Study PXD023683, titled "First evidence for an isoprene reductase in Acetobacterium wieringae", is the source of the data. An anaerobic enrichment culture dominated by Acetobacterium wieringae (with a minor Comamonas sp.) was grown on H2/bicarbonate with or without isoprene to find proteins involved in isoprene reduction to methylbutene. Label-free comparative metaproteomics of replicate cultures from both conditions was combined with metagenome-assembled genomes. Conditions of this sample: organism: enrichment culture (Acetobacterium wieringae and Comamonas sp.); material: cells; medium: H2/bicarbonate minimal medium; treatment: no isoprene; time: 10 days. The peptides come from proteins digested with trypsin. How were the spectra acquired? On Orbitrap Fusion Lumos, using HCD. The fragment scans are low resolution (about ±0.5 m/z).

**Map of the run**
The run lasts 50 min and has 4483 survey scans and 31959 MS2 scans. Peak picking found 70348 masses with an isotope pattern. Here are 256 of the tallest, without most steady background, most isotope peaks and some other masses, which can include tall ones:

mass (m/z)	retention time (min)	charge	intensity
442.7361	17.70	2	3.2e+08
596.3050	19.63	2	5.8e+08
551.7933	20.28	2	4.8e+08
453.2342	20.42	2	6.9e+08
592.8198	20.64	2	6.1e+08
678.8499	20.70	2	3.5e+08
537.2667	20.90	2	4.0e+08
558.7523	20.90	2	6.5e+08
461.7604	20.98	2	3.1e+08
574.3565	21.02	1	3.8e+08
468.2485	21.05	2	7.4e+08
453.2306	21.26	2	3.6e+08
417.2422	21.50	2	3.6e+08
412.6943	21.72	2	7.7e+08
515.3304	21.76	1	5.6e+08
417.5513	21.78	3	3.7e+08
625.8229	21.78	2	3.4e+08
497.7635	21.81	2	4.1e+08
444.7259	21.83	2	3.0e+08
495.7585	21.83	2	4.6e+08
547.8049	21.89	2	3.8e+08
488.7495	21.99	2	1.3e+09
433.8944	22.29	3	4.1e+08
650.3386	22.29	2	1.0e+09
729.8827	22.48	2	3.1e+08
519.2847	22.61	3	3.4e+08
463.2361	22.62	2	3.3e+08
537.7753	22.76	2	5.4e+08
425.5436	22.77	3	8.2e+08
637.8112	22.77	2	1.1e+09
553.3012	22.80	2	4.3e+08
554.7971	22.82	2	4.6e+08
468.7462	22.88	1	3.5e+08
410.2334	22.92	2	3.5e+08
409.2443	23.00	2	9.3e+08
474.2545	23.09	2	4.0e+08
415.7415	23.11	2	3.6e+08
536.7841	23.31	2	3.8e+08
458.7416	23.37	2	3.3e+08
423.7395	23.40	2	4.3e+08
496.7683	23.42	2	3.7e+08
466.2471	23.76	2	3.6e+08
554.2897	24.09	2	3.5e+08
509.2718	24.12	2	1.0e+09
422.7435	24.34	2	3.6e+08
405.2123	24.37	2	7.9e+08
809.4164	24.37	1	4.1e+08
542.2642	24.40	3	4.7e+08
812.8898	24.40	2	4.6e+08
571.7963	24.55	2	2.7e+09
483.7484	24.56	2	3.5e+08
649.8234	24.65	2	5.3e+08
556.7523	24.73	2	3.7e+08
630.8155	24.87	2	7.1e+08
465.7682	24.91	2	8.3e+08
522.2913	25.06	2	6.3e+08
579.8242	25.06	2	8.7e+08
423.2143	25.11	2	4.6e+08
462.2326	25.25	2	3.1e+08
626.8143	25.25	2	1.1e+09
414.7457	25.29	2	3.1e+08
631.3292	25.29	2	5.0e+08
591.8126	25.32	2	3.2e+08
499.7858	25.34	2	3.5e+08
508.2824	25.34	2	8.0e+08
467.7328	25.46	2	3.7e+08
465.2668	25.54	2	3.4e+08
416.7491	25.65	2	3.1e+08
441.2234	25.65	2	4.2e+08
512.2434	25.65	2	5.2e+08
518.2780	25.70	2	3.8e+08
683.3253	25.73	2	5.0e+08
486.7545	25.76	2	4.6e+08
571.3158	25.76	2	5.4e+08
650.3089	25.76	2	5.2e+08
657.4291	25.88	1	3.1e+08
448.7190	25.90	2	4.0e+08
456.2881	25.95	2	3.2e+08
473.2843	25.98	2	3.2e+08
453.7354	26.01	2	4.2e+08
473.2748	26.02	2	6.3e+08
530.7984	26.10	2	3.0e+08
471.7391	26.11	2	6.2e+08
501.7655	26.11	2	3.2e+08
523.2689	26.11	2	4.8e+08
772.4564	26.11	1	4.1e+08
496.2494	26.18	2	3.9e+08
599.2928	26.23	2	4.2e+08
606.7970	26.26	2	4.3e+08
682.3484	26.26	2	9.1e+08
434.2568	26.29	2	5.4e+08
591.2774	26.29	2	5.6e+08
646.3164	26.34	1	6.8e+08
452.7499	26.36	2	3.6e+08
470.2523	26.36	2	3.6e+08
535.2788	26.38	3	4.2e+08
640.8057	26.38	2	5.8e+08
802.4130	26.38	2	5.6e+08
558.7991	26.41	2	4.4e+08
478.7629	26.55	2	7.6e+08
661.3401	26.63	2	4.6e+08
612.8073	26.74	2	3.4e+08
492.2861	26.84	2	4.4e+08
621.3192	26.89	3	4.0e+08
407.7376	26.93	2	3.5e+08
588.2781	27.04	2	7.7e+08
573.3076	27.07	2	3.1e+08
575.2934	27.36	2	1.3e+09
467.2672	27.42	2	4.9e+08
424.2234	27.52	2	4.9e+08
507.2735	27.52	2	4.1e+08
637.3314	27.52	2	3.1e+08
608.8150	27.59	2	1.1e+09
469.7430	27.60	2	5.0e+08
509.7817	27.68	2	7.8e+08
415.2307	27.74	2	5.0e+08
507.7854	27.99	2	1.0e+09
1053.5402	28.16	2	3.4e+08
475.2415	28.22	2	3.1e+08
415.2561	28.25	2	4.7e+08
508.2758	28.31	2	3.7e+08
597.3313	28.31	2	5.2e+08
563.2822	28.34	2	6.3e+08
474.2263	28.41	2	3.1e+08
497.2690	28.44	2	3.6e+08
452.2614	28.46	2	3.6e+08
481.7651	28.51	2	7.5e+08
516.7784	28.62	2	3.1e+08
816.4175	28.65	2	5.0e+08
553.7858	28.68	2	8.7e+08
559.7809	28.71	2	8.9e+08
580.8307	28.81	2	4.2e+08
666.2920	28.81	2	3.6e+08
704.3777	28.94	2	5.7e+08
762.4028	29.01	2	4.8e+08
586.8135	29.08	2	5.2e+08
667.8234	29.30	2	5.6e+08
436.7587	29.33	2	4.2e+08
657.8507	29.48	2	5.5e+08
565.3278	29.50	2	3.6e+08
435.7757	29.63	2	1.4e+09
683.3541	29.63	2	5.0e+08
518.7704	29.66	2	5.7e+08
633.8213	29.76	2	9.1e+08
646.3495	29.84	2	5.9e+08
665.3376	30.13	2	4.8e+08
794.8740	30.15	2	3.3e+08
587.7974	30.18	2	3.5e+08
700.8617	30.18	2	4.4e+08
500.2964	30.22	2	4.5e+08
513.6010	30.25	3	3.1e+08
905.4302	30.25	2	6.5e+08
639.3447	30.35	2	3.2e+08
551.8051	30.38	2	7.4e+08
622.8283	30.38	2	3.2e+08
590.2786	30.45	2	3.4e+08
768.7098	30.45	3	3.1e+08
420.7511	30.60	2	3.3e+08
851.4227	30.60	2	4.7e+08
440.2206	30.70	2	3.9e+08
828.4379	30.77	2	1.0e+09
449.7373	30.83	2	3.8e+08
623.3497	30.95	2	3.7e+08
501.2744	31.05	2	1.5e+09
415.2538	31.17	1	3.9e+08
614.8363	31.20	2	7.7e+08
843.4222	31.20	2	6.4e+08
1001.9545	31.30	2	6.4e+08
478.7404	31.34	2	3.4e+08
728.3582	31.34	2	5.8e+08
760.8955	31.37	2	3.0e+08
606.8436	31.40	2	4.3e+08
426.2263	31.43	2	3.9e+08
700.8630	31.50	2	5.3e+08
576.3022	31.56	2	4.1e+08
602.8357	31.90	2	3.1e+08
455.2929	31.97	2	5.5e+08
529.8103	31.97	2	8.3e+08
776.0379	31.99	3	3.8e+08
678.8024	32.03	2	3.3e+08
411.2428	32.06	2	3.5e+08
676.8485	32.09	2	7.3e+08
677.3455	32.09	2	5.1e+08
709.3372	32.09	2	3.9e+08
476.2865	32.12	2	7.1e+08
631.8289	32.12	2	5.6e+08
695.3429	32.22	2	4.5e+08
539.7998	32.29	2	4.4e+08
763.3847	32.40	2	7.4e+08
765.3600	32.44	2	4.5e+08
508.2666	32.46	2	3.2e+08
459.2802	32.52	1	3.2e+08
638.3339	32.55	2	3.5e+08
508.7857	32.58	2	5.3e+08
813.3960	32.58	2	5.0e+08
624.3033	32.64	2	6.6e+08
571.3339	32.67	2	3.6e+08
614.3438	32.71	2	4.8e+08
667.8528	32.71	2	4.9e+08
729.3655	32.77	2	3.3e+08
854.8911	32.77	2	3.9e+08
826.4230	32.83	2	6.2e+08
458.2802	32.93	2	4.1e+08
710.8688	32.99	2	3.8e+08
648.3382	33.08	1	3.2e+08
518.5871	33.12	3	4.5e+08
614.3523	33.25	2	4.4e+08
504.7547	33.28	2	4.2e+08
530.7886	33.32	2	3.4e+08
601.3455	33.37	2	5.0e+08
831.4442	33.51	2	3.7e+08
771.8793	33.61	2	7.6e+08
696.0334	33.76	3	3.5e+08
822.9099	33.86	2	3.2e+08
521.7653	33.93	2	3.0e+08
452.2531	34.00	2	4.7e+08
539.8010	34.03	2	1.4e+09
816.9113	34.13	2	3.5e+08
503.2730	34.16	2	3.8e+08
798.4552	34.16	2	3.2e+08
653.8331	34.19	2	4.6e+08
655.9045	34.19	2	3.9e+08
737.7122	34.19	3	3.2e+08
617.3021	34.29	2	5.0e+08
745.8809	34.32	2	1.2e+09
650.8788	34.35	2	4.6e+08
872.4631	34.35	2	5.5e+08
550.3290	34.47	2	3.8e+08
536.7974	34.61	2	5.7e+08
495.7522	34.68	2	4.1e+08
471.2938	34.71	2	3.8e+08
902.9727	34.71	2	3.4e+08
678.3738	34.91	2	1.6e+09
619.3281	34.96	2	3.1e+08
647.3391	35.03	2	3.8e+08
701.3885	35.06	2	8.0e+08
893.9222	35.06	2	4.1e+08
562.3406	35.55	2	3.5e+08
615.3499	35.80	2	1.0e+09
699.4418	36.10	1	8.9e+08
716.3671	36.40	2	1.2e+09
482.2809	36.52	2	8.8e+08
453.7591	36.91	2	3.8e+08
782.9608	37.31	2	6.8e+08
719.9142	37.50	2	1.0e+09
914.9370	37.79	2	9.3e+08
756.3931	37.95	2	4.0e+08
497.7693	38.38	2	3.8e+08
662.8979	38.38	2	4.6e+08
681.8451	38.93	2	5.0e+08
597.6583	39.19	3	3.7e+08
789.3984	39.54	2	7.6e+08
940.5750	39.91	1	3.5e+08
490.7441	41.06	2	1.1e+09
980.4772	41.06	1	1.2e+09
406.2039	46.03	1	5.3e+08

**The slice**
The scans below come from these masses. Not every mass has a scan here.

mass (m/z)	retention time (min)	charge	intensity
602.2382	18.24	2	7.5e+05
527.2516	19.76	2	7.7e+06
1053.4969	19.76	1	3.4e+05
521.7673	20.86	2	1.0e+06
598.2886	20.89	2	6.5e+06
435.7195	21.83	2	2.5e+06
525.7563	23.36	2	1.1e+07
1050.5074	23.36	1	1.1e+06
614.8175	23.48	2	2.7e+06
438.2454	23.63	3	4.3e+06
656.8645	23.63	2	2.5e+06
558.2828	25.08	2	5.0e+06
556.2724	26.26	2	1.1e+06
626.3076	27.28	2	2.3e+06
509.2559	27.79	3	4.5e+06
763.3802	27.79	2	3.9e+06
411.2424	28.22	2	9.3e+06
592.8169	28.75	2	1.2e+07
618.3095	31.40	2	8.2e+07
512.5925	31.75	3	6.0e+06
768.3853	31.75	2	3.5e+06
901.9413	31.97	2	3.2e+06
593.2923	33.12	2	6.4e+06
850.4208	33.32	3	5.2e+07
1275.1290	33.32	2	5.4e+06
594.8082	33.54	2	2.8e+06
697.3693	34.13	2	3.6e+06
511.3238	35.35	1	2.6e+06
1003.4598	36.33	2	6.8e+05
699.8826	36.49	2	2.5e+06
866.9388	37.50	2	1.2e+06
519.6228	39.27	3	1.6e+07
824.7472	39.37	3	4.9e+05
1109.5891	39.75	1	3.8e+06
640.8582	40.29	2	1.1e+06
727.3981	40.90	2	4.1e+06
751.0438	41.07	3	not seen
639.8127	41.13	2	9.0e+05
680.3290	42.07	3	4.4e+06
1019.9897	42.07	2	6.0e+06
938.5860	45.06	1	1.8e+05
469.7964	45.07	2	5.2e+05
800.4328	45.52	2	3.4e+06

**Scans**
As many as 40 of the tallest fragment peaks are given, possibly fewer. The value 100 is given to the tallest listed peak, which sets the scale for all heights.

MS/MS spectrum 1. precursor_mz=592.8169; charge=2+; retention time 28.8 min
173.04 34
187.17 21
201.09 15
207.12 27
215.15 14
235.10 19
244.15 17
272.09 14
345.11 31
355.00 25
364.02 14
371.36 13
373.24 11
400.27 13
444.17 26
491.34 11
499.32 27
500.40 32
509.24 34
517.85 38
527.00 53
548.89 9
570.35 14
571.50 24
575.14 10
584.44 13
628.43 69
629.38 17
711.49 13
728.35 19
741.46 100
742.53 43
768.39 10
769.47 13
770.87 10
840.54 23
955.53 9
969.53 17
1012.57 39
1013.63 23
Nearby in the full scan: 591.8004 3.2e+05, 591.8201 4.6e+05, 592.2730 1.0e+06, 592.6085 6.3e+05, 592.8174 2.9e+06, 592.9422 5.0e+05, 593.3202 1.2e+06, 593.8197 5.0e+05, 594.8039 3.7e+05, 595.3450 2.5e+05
Explained peaks: y2 244.15 | y3 400.27 | y4 499.32 | y5 628.43 | y6 741.46 | y6(2+) 371.36 | y7 840.54 | y8 955.53 | y9 1012.57 | b1 173.04 | b3 345.11 | b4 444.17 | y5+i 629.38 | y6+i 742.53 | y9+i 1013.63
Hits: {"[+43.0058]-EGDVIEVRPK": "strong, 85%"}

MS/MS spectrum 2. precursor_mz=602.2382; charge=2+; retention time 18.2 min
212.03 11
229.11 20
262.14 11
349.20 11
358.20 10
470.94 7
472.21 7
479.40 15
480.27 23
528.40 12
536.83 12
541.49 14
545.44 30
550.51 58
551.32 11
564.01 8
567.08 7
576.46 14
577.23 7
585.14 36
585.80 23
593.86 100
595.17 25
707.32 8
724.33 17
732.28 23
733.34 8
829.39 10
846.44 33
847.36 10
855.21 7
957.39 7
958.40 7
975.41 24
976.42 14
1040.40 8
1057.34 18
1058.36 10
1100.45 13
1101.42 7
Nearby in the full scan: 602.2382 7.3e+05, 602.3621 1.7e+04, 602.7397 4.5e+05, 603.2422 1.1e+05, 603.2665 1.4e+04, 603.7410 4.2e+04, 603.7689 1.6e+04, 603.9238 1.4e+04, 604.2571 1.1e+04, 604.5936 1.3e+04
Explained peaks: y2 262.14 | y3 349.20 | y4 480.27 | y5 595.17 | y6 732.28 | y7 846.44 | y8 975.41 | y9(2+) 545.44 | b2 229.11 | b3 358.20 | b4 472.21 | b6 724.33 | b7 855.21 | b9 1057.34 | y7-NH3 829.39 | y8-H2O 957.39 | y8-H2O(2+) 479.40 | b2-NH3 212.03 | b6-NH3 707.32 | b9-NH3 1040.40 | y6+i 733.34 | y7+i 847.36 | y8+i 976.42 | b9+i 1058.36
Hits: {"NNENHDMSDK": "very strong, 99%"}

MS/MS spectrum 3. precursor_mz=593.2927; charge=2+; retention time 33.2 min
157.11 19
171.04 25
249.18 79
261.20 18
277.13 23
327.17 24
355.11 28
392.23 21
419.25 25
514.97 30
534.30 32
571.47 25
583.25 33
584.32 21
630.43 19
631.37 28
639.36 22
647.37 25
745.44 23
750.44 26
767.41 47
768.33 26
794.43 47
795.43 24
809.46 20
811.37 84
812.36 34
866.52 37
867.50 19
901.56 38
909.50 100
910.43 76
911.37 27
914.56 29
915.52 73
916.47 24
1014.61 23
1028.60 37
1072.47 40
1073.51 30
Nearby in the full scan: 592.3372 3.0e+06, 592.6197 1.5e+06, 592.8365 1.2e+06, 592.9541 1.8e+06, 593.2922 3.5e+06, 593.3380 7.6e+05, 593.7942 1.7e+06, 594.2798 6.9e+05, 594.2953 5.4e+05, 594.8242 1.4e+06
Explained peaks: y2 261.20 | y4 419.25 | y5 534.30 | y6 647.37 | y7 794.43 | y8 909.50 | y9 1072.47 | b2 277.13 | b3 392.23 | b6 767.41 | y6-NH3 630.43 | a2 249.18 | b6+i 768.33 | y7+i 795.43 | y9+i 1073.51
Hits: {"IYDFIDSANK": "very strong, 99%"}

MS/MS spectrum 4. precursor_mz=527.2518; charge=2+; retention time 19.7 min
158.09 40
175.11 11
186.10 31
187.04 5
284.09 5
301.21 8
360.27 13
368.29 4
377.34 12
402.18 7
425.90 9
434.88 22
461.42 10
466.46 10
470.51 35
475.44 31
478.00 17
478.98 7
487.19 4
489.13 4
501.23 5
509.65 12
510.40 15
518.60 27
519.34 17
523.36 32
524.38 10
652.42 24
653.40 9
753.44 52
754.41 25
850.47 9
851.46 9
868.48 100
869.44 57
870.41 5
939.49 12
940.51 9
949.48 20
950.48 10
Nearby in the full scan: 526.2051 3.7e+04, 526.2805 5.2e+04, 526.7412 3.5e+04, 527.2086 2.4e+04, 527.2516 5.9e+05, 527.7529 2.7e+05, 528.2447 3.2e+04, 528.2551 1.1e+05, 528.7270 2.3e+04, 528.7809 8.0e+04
Explained peaks: y1 175.11 | y3 360.27 | y4 523.36 | y5 652.42 | y6 753.44 | y6(2+) 377.34 | y7 868.48 | y7(2+) 434.88 | y8 939.49 | y8(2+) 470.51 | b2 186.10 | b3 301.21 | b4 402.18 | y6-H2O(2+) 368.29 | y7-H2O 850.47 | y7-H2O(2+) 425.90 | y8-H2O(2+) 461.42 | b3-NH3 284.09 | a2 158.09 | precursor-H2O(2+) 518.60 | y4+i 524.38 | y5+i 653.40 | y6+i 754.41 | y7+i 869.44 | y8+i 940.51
Hits: {"NADTEYGKR": "very strong, 99%"}

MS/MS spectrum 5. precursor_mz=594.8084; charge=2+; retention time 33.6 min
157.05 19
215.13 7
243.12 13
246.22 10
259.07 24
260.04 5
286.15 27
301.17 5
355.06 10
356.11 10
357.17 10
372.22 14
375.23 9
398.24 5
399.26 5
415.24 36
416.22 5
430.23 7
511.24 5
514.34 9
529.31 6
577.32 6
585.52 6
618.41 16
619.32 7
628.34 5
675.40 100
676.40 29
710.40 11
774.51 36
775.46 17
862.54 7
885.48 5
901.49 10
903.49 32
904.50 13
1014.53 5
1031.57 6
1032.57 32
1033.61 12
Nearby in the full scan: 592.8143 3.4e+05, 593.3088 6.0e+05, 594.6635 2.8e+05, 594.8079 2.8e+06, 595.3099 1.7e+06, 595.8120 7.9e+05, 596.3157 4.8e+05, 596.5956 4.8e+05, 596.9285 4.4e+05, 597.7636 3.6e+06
Explained peaks: y2 246.22 | y3 375.23 | y6 618.41 | y7 675.40 | y8 774.51 | y9 903.49 | y10 1032.57 | b1 157.05 | b2 286.15 | b3 415.24 | b4 514.34 | b6 628.34 | y9-H2O 885.48 | b3-NH3 398.24 | b3+i 416.22 | y6+i 619.32 | y7+i 676.40 | y8+i 775.46 | y9+i 904.50 | y10+i 1033.61
Hits: {"[+43.0058]-IEEVGGSVEVK": "strong, 90%"}

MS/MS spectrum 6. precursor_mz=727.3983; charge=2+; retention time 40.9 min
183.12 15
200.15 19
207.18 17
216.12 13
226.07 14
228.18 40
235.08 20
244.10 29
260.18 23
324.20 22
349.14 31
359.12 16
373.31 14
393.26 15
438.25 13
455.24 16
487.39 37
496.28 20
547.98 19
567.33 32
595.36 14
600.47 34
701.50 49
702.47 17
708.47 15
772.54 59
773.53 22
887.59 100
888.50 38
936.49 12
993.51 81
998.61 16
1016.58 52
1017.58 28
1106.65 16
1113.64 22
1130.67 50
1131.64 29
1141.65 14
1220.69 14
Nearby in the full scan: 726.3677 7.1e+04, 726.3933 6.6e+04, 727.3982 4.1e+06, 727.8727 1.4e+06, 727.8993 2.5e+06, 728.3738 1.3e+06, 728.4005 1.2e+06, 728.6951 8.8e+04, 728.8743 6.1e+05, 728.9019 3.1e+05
Explained peaks: y2 260.18 | y3 373.31 | y4 487.39 | y5 600.47 | y6 701.50 | y7 772.54 | y8 887.59 | y9 1016.58 | y10 1130.67 | b3 324.20 | b4 438.25 | b5 567.33 | y9-H2O 998.61 | y10-NH3 1113.64 | a2 183.12 | y6+i 702.47 | y7+i 773.53 | y8+i 888.50 | y9+i 1017.58 | y10+i 1131.64
Hits: {"[-17.0265]-QVINEDATLNLLK": "very strong, 99%"}

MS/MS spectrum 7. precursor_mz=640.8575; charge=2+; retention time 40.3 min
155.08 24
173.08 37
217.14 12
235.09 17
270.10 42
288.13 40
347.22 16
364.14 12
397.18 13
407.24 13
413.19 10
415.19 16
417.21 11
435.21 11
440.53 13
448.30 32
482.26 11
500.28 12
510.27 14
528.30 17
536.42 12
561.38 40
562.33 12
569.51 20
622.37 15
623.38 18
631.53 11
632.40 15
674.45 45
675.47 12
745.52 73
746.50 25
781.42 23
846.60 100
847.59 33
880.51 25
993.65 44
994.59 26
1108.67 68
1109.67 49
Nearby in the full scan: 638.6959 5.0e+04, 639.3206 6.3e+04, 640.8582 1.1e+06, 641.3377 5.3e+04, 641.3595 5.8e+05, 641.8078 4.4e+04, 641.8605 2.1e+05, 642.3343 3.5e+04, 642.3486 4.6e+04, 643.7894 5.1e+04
Explained peaks: y3 347.22 | y4 448.30 | y5 561.38 | y6 674.45 | y7 745.52 | y8 846.60 | y9 993.65 | y10 1108.67 | b2 173.08 | b3 288.13 | b4 435.21 | b5 536.42 | b2-H2O 155.08 | b3-H2O 270.10 | b4-H2O 417.21 | a4 407.24 | y5+i 562.33 | y6+i 675.47 | y7+i 746.50 | y8+i 847.59 | y9+i 994.59 | y10+i 1109.67
Hits: {"ATDFTAILTSIK": "very strong, 99%"}

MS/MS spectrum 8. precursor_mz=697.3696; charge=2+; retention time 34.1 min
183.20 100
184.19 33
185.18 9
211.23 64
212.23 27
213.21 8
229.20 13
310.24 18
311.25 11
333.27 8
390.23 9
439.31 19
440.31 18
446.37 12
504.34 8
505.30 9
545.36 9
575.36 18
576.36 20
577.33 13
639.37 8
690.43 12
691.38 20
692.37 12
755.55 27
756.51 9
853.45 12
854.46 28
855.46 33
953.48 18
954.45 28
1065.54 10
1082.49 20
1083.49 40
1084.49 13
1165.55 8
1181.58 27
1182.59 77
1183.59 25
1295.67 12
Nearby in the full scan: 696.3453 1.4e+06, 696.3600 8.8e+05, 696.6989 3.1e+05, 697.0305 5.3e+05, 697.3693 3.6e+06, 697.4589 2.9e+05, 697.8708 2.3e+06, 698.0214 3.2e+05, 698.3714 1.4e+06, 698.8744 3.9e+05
Explained peaks: y3 333.27 | y4 446.37 | y5 545.36 | y7 755.55 | b2 211.23 | b6 639.37 | a2 183.20 | y7+i 756.51
Hits: {"[-17.0265]-QVANNEPIVLGEK": "strong, 90%"}

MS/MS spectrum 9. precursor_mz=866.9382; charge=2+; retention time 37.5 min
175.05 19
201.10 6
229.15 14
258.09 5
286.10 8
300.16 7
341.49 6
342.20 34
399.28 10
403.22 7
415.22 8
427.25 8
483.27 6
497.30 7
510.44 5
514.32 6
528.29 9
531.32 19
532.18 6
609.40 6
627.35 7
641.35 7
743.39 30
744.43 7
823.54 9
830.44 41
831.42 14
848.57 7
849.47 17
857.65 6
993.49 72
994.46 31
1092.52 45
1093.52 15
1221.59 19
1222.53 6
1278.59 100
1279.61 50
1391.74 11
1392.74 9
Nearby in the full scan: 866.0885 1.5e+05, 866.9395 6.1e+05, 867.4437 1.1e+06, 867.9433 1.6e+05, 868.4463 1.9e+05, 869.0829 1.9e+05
Explained peaks: y1 175.05 | y3 403.22 | y4 531.32 | y6 743.39 | y7 830.44 | y8 993.49 | y8(2+) 497.30 | y9 1092.52 | y10 1221.59 | y11 1278.59 | y12 1391.74 | b2 229.15 | b3 342.20 | b6 641.35 | y4-NH3 514.32 | a2 201.10 | a4 427.25 | y4+i 532.18 | y6+i 744.43 | y7+i 831.42 | y8+i 994.46 | y9+i 1093.52 | y10+i 1222.53 | y11+i 1279.61 | y12+i 1392.74
Hits: {"LDLIGEVYSPDQIDR": "very strong, 99%"}

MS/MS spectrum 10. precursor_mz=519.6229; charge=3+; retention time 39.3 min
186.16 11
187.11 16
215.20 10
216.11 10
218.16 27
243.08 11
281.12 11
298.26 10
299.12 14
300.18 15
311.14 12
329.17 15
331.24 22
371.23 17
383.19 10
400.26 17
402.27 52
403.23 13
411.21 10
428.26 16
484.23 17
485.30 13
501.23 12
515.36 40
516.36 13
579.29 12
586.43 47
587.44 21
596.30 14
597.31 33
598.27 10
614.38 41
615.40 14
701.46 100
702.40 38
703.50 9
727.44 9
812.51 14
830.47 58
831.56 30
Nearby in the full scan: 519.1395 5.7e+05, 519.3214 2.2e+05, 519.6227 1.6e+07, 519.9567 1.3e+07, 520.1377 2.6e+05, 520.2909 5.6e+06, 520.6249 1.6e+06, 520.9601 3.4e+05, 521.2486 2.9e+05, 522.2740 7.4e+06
Explained peaks: y2 218.16 | y3 331.24 | y4 402.27 | y5 515.36 | y6 586.43 | y7 701.46 | y8 830.47 | b2 215.20 | b3 329.17 | b4 428.26 | b7 727.44 | y8-H2O 812.51 | b3-H2O 311.14 | b4-NH3 411.21 | b6-H2O 596.30 | b6-NH3 597.31 | a2 187.11 | a4 400.26 | y4+i 403.23 | y5+i 516.36 | y6+i 587.44 | b6-NH3+i 598.27 | y7+i 702.40 | y8+i 831.56
Hits: {"ITNVGELEDALALAK": "very strong, 99%"}

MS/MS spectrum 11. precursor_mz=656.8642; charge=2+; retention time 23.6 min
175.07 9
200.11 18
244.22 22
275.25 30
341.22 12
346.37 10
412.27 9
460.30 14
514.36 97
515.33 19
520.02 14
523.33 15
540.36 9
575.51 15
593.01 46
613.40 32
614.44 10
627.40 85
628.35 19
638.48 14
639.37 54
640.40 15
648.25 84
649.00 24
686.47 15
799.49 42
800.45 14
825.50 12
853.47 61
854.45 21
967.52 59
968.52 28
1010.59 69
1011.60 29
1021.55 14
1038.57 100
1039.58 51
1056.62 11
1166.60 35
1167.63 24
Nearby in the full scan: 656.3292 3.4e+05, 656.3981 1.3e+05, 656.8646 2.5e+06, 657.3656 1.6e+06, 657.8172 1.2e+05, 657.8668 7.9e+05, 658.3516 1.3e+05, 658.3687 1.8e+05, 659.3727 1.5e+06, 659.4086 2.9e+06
Explained peaks: y2 275.25 | y3 346.37 | y4 460.30 | y6 686.47 | y7 799.49 | b4 514.36 | b5 627.40 | b7 853.47 | b8 967.52 | b9 1038.57 | b9(2+) 520.02 | b10 1166.60 | b9-NH3 1021.55 | a7 825.50 | precursor-H2O(2+) 648.25 | b4+i 515.33 | b5+i 628.35 | y7+i 800.45 | b7+i 854.45 | b8+i 968.52 | b9+i 1039.58 | b10+i 1167.63
Hits: {"RLEDLPENAKK": "very strong, 99%"}

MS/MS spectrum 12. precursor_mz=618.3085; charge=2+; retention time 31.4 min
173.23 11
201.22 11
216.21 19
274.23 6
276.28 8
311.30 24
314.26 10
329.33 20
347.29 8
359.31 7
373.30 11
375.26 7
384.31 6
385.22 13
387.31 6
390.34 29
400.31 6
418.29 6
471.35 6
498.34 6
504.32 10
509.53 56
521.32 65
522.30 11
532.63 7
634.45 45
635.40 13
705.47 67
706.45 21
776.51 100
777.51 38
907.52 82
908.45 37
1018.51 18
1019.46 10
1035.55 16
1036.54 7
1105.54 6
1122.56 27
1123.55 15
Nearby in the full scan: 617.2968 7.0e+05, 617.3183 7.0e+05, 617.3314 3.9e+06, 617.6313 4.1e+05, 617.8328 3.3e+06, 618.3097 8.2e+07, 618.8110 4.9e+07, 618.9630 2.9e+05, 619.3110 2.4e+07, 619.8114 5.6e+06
Explained peaks: y2 276.28 | y3 390.34 | y4 521.32 | y5 634.45 | y6 705.47 | y7 776.51 | y8 907.52 | y9 1035.55 | y10 1122.56 | b2 201.22 | b3 329.33 | y3-NH3 373.30 | y4-NH3 504.32 | y9-NH3 1018.51 | y9-H2O(2+) 509.53 | y10-NH3 1105.54 | b3-H2O 311.30 | a2 173.23 | y4+i 522.30 | y5+i 635.40 | y6+i 706.45 | y7+i 777.51 | y8+i 908.45 | y9-NH3+i 1019.46 | y9+i 1036.54 | y10+i 1123.55
Hits: {"LSQMAAIMNEK": "very strong, 99%"}

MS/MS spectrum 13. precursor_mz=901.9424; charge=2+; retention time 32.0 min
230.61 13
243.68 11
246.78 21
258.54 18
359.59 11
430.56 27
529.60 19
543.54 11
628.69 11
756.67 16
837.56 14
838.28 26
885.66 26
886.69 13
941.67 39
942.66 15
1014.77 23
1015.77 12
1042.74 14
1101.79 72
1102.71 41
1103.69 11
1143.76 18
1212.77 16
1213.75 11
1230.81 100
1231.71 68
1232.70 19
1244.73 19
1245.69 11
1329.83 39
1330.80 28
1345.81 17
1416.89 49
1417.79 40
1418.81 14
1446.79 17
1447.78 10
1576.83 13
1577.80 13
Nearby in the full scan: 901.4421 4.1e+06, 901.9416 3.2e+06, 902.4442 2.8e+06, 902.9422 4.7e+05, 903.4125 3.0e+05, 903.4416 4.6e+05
Explained peaks: none
Hits: unidentified

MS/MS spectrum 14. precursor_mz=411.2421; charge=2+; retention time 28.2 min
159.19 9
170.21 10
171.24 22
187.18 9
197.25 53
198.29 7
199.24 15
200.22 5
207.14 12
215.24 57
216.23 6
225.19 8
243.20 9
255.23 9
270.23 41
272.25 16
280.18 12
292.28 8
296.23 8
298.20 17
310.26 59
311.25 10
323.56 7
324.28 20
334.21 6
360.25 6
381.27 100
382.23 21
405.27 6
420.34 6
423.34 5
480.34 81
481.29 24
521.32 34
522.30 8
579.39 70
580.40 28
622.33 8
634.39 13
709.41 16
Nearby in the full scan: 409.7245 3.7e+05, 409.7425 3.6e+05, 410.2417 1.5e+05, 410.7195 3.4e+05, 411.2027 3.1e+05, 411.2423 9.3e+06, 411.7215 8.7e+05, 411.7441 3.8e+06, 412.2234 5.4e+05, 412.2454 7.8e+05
Explained peaks: y2 310.26 | y3 381.27 | y4 480.34 | y5 579.39 | b2 243.20 | y2-H2O 292.28 | b2-H2O 225.19 | b3-H2O 324.28 | b4-H2O 423.34 | a2 215.24 | y3+i 382.23 | y4+i 481.29 | y5+i 580.40
Hits: {"EIVVAYK": "moderate, 80%"}

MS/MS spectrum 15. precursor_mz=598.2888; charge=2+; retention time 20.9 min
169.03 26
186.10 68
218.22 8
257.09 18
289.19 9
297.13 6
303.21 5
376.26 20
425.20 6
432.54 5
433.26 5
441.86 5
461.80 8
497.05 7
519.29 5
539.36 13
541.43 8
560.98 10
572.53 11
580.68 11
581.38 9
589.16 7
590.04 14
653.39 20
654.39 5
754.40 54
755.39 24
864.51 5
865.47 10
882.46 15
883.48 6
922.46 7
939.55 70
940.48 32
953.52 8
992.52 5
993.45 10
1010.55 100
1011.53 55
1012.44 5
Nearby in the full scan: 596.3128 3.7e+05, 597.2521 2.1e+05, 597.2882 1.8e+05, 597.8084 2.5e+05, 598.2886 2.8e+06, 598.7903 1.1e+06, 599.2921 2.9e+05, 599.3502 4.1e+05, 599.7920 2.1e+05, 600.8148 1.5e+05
Explained peaks: y2 218.22 | y3 289.19 | y4 376.26 | y5 539.36 | y6 653.39 | y7 754.40 | y8 882.46 | y8(2+) 441.86 | y9 939.55 | y10 1010.55 | b2 186.10 | b3 257.09 | y8-H2O 864.51 | y8-NH3 865.47 | y9-NH3 922.46 | y10-H2O 992.52 | y10-NH3 993.45 | y11-H2O(2+) 560.98 | b2-NH3 169.03 | b4-NH3 297.13 | b5-NH3 425.20 | y6+i 654.39 | y7+i 755.39 | y8+i 883.48 | y9+i 940.48 | y10+i 1011.53
Hits: {"GQAGQTNYSAAK": "very strong, 99%"}

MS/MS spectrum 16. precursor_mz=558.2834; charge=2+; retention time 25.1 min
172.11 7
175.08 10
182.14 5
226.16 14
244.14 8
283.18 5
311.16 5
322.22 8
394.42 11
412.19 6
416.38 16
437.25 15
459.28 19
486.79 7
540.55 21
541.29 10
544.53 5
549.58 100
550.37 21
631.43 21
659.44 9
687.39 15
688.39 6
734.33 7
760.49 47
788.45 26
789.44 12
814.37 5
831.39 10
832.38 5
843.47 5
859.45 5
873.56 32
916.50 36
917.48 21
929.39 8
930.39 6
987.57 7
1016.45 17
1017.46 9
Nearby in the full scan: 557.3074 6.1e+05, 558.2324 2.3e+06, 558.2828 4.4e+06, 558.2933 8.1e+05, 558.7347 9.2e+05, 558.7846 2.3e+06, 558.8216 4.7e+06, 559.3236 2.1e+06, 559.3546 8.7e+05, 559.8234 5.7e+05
Explained peaks: y1 175.08 | y2 322.22 | y3 459.28 | y5 687.39 | y6 788.45 | y7 859.45 | y8 916.50 | y9 987.57 | b2-H2O 182.14 | b4-NH3 311.16 | b5-NH3 412.19 | a2 172.11 | b6-NH3 or y4-NH3 541.29 | precursor-H2O(2+) 549.58 | y5+i 688.39 | y6+i 789.44 | y8+i 917.48
Hits: {"QAGATEVHFR": "very strong, 99%"}

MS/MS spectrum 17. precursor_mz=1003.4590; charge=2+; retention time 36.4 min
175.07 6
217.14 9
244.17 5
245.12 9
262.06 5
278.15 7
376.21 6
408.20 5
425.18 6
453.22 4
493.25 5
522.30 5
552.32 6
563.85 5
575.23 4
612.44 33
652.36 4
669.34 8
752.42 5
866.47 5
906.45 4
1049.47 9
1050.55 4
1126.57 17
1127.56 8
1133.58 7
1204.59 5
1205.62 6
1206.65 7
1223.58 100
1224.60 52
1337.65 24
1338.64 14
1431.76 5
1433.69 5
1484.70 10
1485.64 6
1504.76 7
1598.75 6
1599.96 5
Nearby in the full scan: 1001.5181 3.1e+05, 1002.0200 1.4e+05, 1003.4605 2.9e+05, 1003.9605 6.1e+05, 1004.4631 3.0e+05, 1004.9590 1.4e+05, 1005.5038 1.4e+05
Explained peaks: y1 175.07 | y3 453.22 | y4 552.32 | y6 752.42 | y7 866.47 | y9 1126.57 | y9(2+) 563.85 | y10 1223.58 | y10(2+) 612.44 | y11 1337.65 | y12 1484.70 | y13 1598.75 | b2 245.12 | b3 408.20 | b4 522.30 | b5 669.34 | y10-H2O 1205.62 | y10-NH3 1206.65 | b5-NH3 652.36 | a2 217.14 | y9+i 1127.56 | y10+i 1224.60 | y11+i 1338.64 | y12+i 1485.64
Hits: {"MLYNFNPPYNAEVYDR": "very strong, 99%"}

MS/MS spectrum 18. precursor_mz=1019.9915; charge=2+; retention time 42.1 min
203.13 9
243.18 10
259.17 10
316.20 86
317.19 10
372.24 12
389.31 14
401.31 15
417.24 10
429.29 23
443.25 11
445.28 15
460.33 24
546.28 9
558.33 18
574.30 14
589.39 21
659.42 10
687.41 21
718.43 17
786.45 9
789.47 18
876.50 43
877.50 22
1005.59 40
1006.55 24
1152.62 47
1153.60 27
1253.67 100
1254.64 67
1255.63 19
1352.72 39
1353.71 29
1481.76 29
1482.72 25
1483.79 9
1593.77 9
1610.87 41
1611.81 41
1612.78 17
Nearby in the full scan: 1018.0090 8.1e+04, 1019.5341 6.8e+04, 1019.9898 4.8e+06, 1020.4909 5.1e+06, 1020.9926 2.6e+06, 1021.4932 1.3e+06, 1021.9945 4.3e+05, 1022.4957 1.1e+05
Explained peaks: y3 389.31 | y4 460.33 | y5 589.39 | y6 718.43 | y7 789.47 | y8 876.50 | y9 1005.59 | y10 1152.62 | y11 1253.67 | y12 1352.72 | y13 1481.76 | y14 1610.87 | b2 203.13 | b3 316.20 | b4 429.29 | b5 558.33 | b6 687.41 | b7 786.45 | y2-NH3 259.17 | y3-NH3 372.24 | y4-NH3 443.25 | y14-NH3 1593.77 | a4 401.31 | a6 659.42 | y8+i 877.50 | y9+i 1006.55 | y10+i 1153.60 | y11+i 1254.64 | y12+i 1353.71 | y13+i 1482.72 | y14+i 1611.81
Hits: {"SDLIEEVTFESAEEALEK": "very strong, 99%"}

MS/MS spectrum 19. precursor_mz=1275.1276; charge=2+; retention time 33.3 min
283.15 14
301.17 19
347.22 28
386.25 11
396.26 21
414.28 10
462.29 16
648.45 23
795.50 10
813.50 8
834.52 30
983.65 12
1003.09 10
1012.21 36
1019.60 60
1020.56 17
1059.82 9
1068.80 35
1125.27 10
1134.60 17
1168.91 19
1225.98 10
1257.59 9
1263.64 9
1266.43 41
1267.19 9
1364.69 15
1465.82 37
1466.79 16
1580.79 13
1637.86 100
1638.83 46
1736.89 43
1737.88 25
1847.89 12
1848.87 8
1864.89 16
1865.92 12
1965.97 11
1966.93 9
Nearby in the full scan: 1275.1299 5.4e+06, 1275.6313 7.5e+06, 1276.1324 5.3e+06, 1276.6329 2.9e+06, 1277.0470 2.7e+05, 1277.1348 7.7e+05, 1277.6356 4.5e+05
Explained peaks: y3 347.22 | y4 462.29 | y6 648.45 | y7 834.52 | y9 1019.60 | y10 1134.60 | y11 1263.64 | y12 1364.69 | y13 1465.82 | y14 1580.79 | y15 1637.86 | y16 1736.89 | y17 1864.89 | y18 1965.97 | y18(2+) 983.65 | y19(2+) 1012.21 | y20(2+) 1068.80 | y21(2+) 1125.27 | y22(2+) 1168.91 | y23(2+) 1225.98 | b3 301.17 | b4 414.28 | b8 813.50 | y17-NH3 1847.89 | y19-H2O(2+) 1003.09 | y20-H2O(2+) 1059.82 | b3-H2O 283.15 | b4-H2O 396.26 | b8-H2O 795.50 | a4 386.25 | precursor-H2O(2+) 1266.43 | y9+i 1020.56 | y13+i 1466.79 | y15+i 1638.83 | y16+i 1737.88 | y17-NH3+i 1848.87 | y17+i 1865.92 | y18+i 1966.93
Hits: {"VNSILGTQVGDTTEDGKWSVDATR": "very strong, 99%"}

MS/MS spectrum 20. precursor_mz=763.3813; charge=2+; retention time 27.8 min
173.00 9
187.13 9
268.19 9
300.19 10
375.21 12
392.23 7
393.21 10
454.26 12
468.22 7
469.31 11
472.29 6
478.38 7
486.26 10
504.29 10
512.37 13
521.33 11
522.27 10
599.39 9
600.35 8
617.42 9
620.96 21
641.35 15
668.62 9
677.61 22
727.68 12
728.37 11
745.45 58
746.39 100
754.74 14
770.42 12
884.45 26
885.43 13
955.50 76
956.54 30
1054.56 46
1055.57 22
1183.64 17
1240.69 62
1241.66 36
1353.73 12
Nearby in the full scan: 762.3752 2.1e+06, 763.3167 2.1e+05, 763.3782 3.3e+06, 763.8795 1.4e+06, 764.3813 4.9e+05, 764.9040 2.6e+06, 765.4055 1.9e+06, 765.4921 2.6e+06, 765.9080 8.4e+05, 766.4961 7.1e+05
Explained peaks: y3 375.21 | y4 512.37 | y5 641.35 | y6 770.42 | y7 884.45 | y8 955.50 | y8(2+) 478.38 | y9 1054.56 | y10 1183.64 | y11 1240.69 | y11(2+) 620.96 | y12 1353.73 | y12(2+) 677.61 | b2 173.00 | b5 472.29 | y8-H2O(2+) 469.31 | y12-H2O(2+) 668.62 | b3-H2O 268.19 | b5-H2O 454.26 | precursor-H2O(2+) 754.74 | y8+i 956.54 | y9+i 1055.57 | y11+i 1241.66
Hits: {"ATIGEVANEEHSLR": "very strong, 99%"}

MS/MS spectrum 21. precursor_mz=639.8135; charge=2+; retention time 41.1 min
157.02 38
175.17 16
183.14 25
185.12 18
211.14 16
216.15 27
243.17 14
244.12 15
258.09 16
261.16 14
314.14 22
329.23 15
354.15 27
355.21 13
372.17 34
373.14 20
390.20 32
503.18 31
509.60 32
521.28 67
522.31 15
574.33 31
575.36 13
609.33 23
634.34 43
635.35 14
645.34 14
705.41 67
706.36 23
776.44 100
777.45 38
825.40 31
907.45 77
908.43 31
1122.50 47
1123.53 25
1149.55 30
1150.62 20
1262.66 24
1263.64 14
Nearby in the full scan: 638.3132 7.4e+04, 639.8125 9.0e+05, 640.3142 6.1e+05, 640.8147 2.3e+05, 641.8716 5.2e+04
Against scan 12, the neutral mass is about 43.01 Da heavier. Recurring here: scan 12's y3, y4, y5, y6, y7, y8 and y10. Shifted by that mass: that scan's b2 to 244.12, b3 to 372.17.
Explained peaks: y3 390.20 | y4 521.28 | y5 634.34 | y6 705.41 | y7 776.44 | y8 907.45 | y10 1122.50 | b1 157.02 | b2 244.12 | b3 372.17 | b4 503.18 | b5 574.33 | b6 645.34 | y2-H2O 258.09 | b3-H2O 354.15 | a2 216.15 | y4+i 522.31 | b5+i 575.36 | y5+i 635.35 | y6+i 706.36 | y7+i 777.45 | y8+i 908.43 | y10+i 1123.53
Hits: {"[+43.0058]-LSQMAAIMNEK": "strong, 90%"}

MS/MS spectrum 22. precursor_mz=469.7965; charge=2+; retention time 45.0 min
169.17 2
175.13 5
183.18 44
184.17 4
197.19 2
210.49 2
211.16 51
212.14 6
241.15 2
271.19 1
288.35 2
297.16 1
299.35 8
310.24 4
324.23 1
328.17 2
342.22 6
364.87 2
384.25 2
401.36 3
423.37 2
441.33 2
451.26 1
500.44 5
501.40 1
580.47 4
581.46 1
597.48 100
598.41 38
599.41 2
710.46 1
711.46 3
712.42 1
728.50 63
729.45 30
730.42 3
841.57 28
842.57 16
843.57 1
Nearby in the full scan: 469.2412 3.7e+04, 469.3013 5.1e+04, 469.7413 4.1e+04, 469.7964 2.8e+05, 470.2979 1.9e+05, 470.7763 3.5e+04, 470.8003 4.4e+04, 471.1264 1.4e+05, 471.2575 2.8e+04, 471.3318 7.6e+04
Explained peaks: y1 175.13 | y3 401.36 | y4 500.44 | y5 597.48 | y5(2+) 299.35 | y6 728.50 | y6(2+) 364.87 | y7 841.57 | b2 211.16 | b3 342.22 | y3-NH3 384.25 | y5-NH3 580.47 | y6-NH3 711.46 | a2 183.18 | y4+i 501.40 | y5-NH3+i 581.46 | y5+i 598.41 | y6-NH3+i 712.42 | y6+i 729.45 | y7+i 842.57
Hits: {"PLMPVIIR": "very strong, 99%"}

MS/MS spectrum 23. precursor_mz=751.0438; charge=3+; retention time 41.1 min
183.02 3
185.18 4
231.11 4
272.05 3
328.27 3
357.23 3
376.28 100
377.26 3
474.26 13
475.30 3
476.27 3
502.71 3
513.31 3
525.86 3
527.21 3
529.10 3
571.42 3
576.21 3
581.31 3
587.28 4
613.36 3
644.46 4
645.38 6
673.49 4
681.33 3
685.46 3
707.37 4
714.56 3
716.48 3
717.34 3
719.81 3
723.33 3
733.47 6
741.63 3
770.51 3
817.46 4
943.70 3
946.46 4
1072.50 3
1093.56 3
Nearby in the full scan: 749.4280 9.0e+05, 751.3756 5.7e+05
Explained peaks: none
Hits: unassigned

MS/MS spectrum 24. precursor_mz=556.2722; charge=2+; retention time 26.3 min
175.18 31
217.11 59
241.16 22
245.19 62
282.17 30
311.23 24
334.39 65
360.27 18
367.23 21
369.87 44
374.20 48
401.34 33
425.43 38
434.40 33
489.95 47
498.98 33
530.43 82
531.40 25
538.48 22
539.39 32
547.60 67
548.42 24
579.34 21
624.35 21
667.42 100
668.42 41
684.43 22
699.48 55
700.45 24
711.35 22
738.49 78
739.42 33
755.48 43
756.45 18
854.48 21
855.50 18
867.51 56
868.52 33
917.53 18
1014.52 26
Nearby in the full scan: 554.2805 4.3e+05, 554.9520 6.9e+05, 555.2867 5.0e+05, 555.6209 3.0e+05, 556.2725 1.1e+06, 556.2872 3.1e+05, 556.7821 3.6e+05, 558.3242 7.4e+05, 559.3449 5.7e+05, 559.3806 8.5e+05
Explained peaks: y1 175.18 | y3 401.34 | y4 530.43 | y5 667.42 | y5(2+) 334.39 | y6 738.49 | y6(2+) 369.87 | y7 867.51 | y7(2+) 434.40 | y8(2+) 498.98 | b2 245.19 | b3 374.20 | b6 711.35 | a2 217.11 | precursor-H2O(2+) 547.60 | y4+i 531.40 | y5+i 668.42 | y6+i 739.42 | y7+i 868.52
Hits: {"DEEAHELLR": "very strong, 99%"}

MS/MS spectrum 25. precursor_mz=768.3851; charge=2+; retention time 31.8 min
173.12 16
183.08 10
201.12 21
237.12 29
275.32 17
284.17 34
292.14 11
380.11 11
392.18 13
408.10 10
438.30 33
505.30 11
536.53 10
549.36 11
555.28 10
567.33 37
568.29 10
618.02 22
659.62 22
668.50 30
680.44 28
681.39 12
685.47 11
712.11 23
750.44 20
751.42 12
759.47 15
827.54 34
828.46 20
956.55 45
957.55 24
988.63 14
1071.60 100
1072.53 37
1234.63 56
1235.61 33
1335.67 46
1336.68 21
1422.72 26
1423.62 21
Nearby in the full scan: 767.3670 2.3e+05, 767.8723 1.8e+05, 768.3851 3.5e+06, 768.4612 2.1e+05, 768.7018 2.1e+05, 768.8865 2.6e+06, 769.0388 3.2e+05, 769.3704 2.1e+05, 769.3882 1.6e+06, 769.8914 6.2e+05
Explained peaks: y2 275.32 | y3 438.30 | y4 567.33 | y5 680.44 | y6 827.54 | y7 956.55 | y8 1071.60 | y8(2+) 536.53 | y9 1234.63 | y9(2+) 618.02 | y10 1335.67 | y10(2+) 668.50 | y11 1422.72 | y11(2+) 712.11 | b2 201.12 | y4-H2O 549.36 | b2-H2O 183.08 | b3-H2O 284.17 | a2 173.12 | precursor-H2O(2+) 759.47 | y4+i 568.29 | y5+i 681.39 | y6+i 828.46 | y7+i 957.55 | y8+i 1072.53 | y9+i 1235.61 | y10+i 1336.68 | y11+i 1423.62
Hits: {"LSTYDEFIEYKK": "very strong, 99%"}

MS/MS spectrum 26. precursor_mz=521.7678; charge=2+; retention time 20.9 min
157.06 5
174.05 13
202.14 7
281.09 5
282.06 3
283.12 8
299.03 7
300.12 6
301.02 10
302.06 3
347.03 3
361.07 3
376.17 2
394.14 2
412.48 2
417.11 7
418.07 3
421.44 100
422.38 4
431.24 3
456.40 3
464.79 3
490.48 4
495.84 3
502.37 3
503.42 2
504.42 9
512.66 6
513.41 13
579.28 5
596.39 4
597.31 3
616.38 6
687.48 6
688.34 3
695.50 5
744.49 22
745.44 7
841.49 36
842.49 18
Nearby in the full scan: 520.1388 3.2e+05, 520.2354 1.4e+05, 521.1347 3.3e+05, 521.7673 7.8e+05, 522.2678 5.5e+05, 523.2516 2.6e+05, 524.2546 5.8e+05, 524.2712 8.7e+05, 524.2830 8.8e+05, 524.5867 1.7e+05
Explained peaks: y4 431.24 | y5 502.37 | y6 616.38 | y7 687.48 | y8 744.49 | y9 841.49 | y9(2+) 421.44 | y10(2+) 464.79 | b2 202.14 | b3 299.03 | b3-H2O 281.09 | a2 174.05 | y7+i 688.34 | y8+i 745.44 | y9+i 842.49
Hits: {"NSPGANANAVK": "very strong, 99%"}

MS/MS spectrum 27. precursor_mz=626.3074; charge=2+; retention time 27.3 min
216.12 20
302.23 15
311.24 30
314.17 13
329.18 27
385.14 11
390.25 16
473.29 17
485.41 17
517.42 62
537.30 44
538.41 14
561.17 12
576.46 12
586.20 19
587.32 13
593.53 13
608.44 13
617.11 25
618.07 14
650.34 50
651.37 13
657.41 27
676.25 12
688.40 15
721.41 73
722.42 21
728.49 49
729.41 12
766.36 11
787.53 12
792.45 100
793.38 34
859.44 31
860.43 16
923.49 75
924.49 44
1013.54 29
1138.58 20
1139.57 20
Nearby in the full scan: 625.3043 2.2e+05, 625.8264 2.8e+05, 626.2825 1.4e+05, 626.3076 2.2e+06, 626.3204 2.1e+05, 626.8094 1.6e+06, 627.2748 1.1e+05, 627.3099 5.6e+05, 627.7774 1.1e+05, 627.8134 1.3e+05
Compared with scan 12, the neutral mass is about 16.00 Da heavier. Shared peaks include that scan's b3 and y3. Shifted by that mass: scan 12's y4 to 537.30, y5 to 650.34, y6 to 721.41, y7 to 792.45, y8 to 923.49.
Explained peaks: y3 390.25 | y4 537.30 | y5 650.34 | y6 721.41 | y7 792.45 | y8 923.49 | y10 1138.58 | b3 329.18 | y9-H2O(2+) 517.42 | b3-H2O 311.24 | y4+i 538.41 | y5+i 651.37 | y6+i 722.42 | y7+i 793.38 | y8+i 924.49
Hits: {"LSQMAAIM[+15.9949]NEK": "very strong, 99%"}

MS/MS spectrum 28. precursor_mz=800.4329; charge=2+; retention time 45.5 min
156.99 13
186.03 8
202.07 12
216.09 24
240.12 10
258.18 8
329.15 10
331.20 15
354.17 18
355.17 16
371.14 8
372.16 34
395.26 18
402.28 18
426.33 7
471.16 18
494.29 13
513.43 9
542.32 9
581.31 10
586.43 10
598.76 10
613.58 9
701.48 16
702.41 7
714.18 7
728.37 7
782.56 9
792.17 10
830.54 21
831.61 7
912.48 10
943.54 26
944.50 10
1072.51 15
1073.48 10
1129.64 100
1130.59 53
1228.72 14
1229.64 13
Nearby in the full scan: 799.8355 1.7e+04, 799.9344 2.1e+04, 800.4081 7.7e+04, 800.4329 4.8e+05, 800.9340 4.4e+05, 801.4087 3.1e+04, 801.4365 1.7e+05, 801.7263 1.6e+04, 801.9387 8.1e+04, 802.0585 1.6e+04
Compared with scan 10, this peptide measures about 43.00 Da heavier. Recurring here: scan 10's y3, y4, y6, y7 and y8. Shifted by that mass: that scan's b2 to 258.18, b3 to 372.16, b4 to 471.16.
Explained peaks: y3 331.20 | y4 402.28 | y6 586.43 | y7 701.48 | y8 830.54 | y9 943.54 | y10 1072.51 | y11 1129.64 | y12 1228.72 | b1 156.99 | b2 258.18 | b3 372.16 | b4 471.16 | b2-H2O 240.12 | b3-H2O 354.17 | y7+i 702.41 | y8+i 831.61 | y9+i 944.50 | y10+i 1073.48 | y11+i 1130.59 | y12+i 1229.64
Hits: {"[+43.0058]-ITNVGELEDALALAK": "strong, 85%"}

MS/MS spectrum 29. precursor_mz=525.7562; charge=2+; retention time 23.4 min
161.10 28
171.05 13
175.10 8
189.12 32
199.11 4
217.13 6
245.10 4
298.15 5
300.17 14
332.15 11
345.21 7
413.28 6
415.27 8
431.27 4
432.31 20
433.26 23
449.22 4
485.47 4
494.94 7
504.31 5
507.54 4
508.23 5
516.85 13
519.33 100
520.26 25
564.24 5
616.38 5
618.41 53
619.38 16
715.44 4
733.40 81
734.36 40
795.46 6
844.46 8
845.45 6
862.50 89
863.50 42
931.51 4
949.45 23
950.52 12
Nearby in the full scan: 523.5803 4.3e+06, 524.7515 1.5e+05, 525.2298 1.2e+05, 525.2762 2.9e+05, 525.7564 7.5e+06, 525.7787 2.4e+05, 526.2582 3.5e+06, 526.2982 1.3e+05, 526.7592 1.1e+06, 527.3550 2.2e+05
Explained peaks: y1 175.10 | y3 345.21 | y4 432.31 | y5 519.33 | y6 618.41 | y7 733.40 | y8 862.50 | y9 949.45 | b2 189.12 | b4 433.26 | y7-H2O 715.44 | y8-H2O 844.46 | y9-H2O 931.51 | b2-H2O 171.05 | b3-H2O 300.17 | a2 161.10 | a5 504.31 | precursor-H2O(2+) 516.85 | y5+i 520.26 | y7+i 734.36 | y8+i 863.50 | y9+i 950.52
Hits: {"TSEDVSSAVR": "very strong, 99%"}

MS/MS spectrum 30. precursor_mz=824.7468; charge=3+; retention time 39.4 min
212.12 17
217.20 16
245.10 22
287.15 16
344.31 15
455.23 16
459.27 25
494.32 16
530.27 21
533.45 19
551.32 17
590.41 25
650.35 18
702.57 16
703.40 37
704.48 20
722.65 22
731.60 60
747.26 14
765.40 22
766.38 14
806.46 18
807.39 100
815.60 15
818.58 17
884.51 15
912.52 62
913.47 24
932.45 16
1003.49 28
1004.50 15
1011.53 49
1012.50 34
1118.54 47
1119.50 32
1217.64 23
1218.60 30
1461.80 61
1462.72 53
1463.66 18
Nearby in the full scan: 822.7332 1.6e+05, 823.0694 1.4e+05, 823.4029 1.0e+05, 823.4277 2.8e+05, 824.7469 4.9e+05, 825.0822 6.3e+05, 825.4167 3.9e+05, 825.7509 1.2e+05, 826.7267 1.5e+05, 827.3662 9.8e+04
Explained peaks: y4 533.45 | y5 590.41 | y6 703.40 | y7 818.58 | y8 932.45 | y9 1003.49 | y10 1118.54 | y11 1217.64 | y13 1461.80 | y13(2+) 731.60 | b6 650.35 | b7 765.40 | b8 912.52 | b9 1011.53 | a8 884.51 | y6+i 704.48 | b8+i 913.47 | y9+i 1004.50 | b9+i 1012.50 | y10+i 1119.50 | y13+i 1462.72
Hits: {"VPNPELDFVPFVDANDIGKEEK": "very strong, 99%"}

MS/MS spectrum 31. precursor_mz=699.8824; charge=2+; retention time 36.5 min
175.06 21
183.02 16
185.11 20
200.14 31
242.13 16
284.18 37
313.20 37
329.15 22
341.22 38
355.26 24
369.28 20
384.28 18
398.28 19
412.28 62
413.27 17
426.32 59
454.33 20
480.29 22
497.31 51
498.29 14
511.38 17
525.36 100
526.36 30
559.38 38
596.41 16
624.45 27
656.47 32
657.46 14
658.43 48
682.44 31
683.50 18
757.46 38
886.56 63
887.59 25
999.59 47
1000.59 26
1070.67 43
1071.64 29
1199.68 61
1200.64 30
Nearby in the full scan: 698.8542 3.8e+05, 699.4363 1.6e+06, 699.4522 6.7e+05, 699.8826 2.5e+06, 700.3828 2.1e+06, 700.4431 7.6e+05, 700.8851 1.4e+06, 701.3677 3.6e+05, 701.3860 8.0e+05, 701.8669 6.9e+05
Explained peaks: y1 175.06 | y5 559.38 | y6 658.43 | y7 757.46 | y8 886.56 | y9 999.59 | y10 1070.67 | y11 1199.68 | b2 200.14 | b3 329.15 | b2-NH3 183.02 | b6-H2O 624.45 | y8+i 887.59 | y9+i 1000.59 | y10+i 1071.64 | y11+i 1200.64
Hits: {"AQEALEVVGLVDR": "very strong, 99%"}

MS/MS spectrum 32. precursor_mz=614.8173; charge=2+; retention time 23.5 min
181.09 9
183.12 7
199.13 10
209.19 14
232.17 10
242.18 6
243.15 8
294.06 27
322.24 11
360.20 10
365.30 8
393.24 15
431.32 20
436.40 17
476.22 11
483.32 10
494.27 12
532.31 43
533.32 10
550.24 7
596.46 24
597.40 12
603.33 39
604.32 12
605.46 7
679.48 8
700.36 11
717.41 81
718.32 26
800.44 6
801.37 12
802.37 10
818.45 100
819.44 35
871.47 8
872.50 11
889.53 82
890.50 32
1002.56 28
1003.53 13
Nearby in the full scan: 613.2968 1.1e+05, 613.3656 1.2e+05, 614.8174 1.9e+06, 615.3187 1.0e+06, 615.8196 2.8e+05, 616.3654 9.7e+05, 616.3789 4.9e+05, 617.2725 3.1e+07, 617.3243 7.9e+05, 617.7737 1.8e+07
Explained peaks: y2 232.17 | y3 360.20 | y4 431.32 | y5 532.31 | y6 603.33 | y7 717.41 | y8 818.45 | y9 889.53 | y10 1002.56 | y11(2+) 550.24 | y7-NH3 700.36 | y8-H2O 800.44 | y8-NH3 801.37 | y9-H2O 871.47 | y9-NH3 872.50 | y9-H2O(2+) 436.40 | b2-H2O 209.19 | b3-H2O 322.24 | b4-H2O 393.24 | b5-H2O 494.27 | b7-H2O 679.48 | a2 199.13 | y5+i 533.32 | y6+i 604.32 | y7+i 718.32 | y8+i 819.44 | y9+i 890.50 | y10+i 1003.53
Hits: {"EPIATNATAQGR": "very strong, 99%"}

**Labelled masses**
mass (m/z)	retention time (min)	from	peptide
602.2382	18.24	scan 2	NNENHDMSDK
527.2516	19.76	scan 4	NADTEYGKR
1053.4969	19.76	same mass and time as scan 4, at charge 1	NADTEYGKR
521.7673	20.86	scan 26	NSPGANANAVK
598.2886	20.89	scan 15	GQAGQTNYSAAK
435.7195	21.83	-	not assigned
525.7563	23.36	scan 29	TSEDVSSAVR
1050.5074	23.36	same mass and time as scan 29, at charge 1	TSEDVSSAVR
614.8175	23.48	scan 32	EPIATNATAQGR
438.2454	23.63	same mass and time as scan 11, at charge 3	RLEDLPENAKK
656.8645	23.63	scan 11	RLEDLPENAKK
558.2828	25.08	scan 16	QAGATEVHFR
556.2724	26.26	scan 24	DEEAHELLR
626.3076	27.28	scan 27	LSQMAAIM[+15.9949]NEK
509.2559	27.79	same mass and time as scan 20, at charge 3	ATIGEVANEEHSLR
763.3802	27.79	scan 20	ATIGEVANEEHSLR
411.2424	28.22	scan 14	EIVVAYK (uncertain)
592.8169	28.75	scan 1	[+43.0058]-EGDVIEVRPK
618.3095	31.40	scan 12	LSQMAAIMNEK
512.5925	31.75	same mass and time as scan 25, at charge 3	LSTYDEFIEYKK
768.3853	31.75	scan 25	LSTYDEFIEYKK
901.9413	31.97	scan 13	not assigned
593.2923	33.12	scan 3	IYDFIDSANK
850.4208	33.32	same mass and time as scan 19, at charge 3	VNSILGTQVGDTTEDGKWSVDATR
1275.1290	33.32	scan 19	VNSILGTQVGDTTEDGKWSVDATR
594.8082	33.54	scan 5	[+43.0058]-IEEVGGSVEVK
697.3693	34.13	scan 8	[-17.0265]-QVANNEPIVLGEK
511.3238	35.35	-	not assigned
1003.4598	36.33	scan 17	MLYNFNPPYNAEVYDR
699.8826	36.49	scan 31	AQEALEVVGLVDR
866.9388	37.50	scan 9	LDLIGEVYSPDQIDR
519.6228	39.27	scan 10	ITNVGELEDALALAK
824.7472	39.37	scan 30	VPNPELDFVPFVDANDIGKEEK
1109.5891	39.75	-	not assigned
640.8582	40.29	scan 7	ATDFTAILTSIK
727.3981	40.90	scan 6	[-17.0265]-QVINEDATLNLLK
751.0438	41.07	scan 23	not assigned
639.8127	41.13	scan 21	[+43.0058]-LSQMAAIMNEK
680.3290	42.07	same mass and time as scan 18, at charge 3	SDLIEEVTFESAEEALEK
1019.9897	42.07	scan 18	SDLIEEVTFESAEEALEK
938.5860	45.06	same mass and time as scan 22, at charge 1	PLMPVIIR
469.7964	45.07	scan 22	PLMPVIIR
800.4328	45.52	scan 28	[+43.0058]-ITNVGELEDALALAK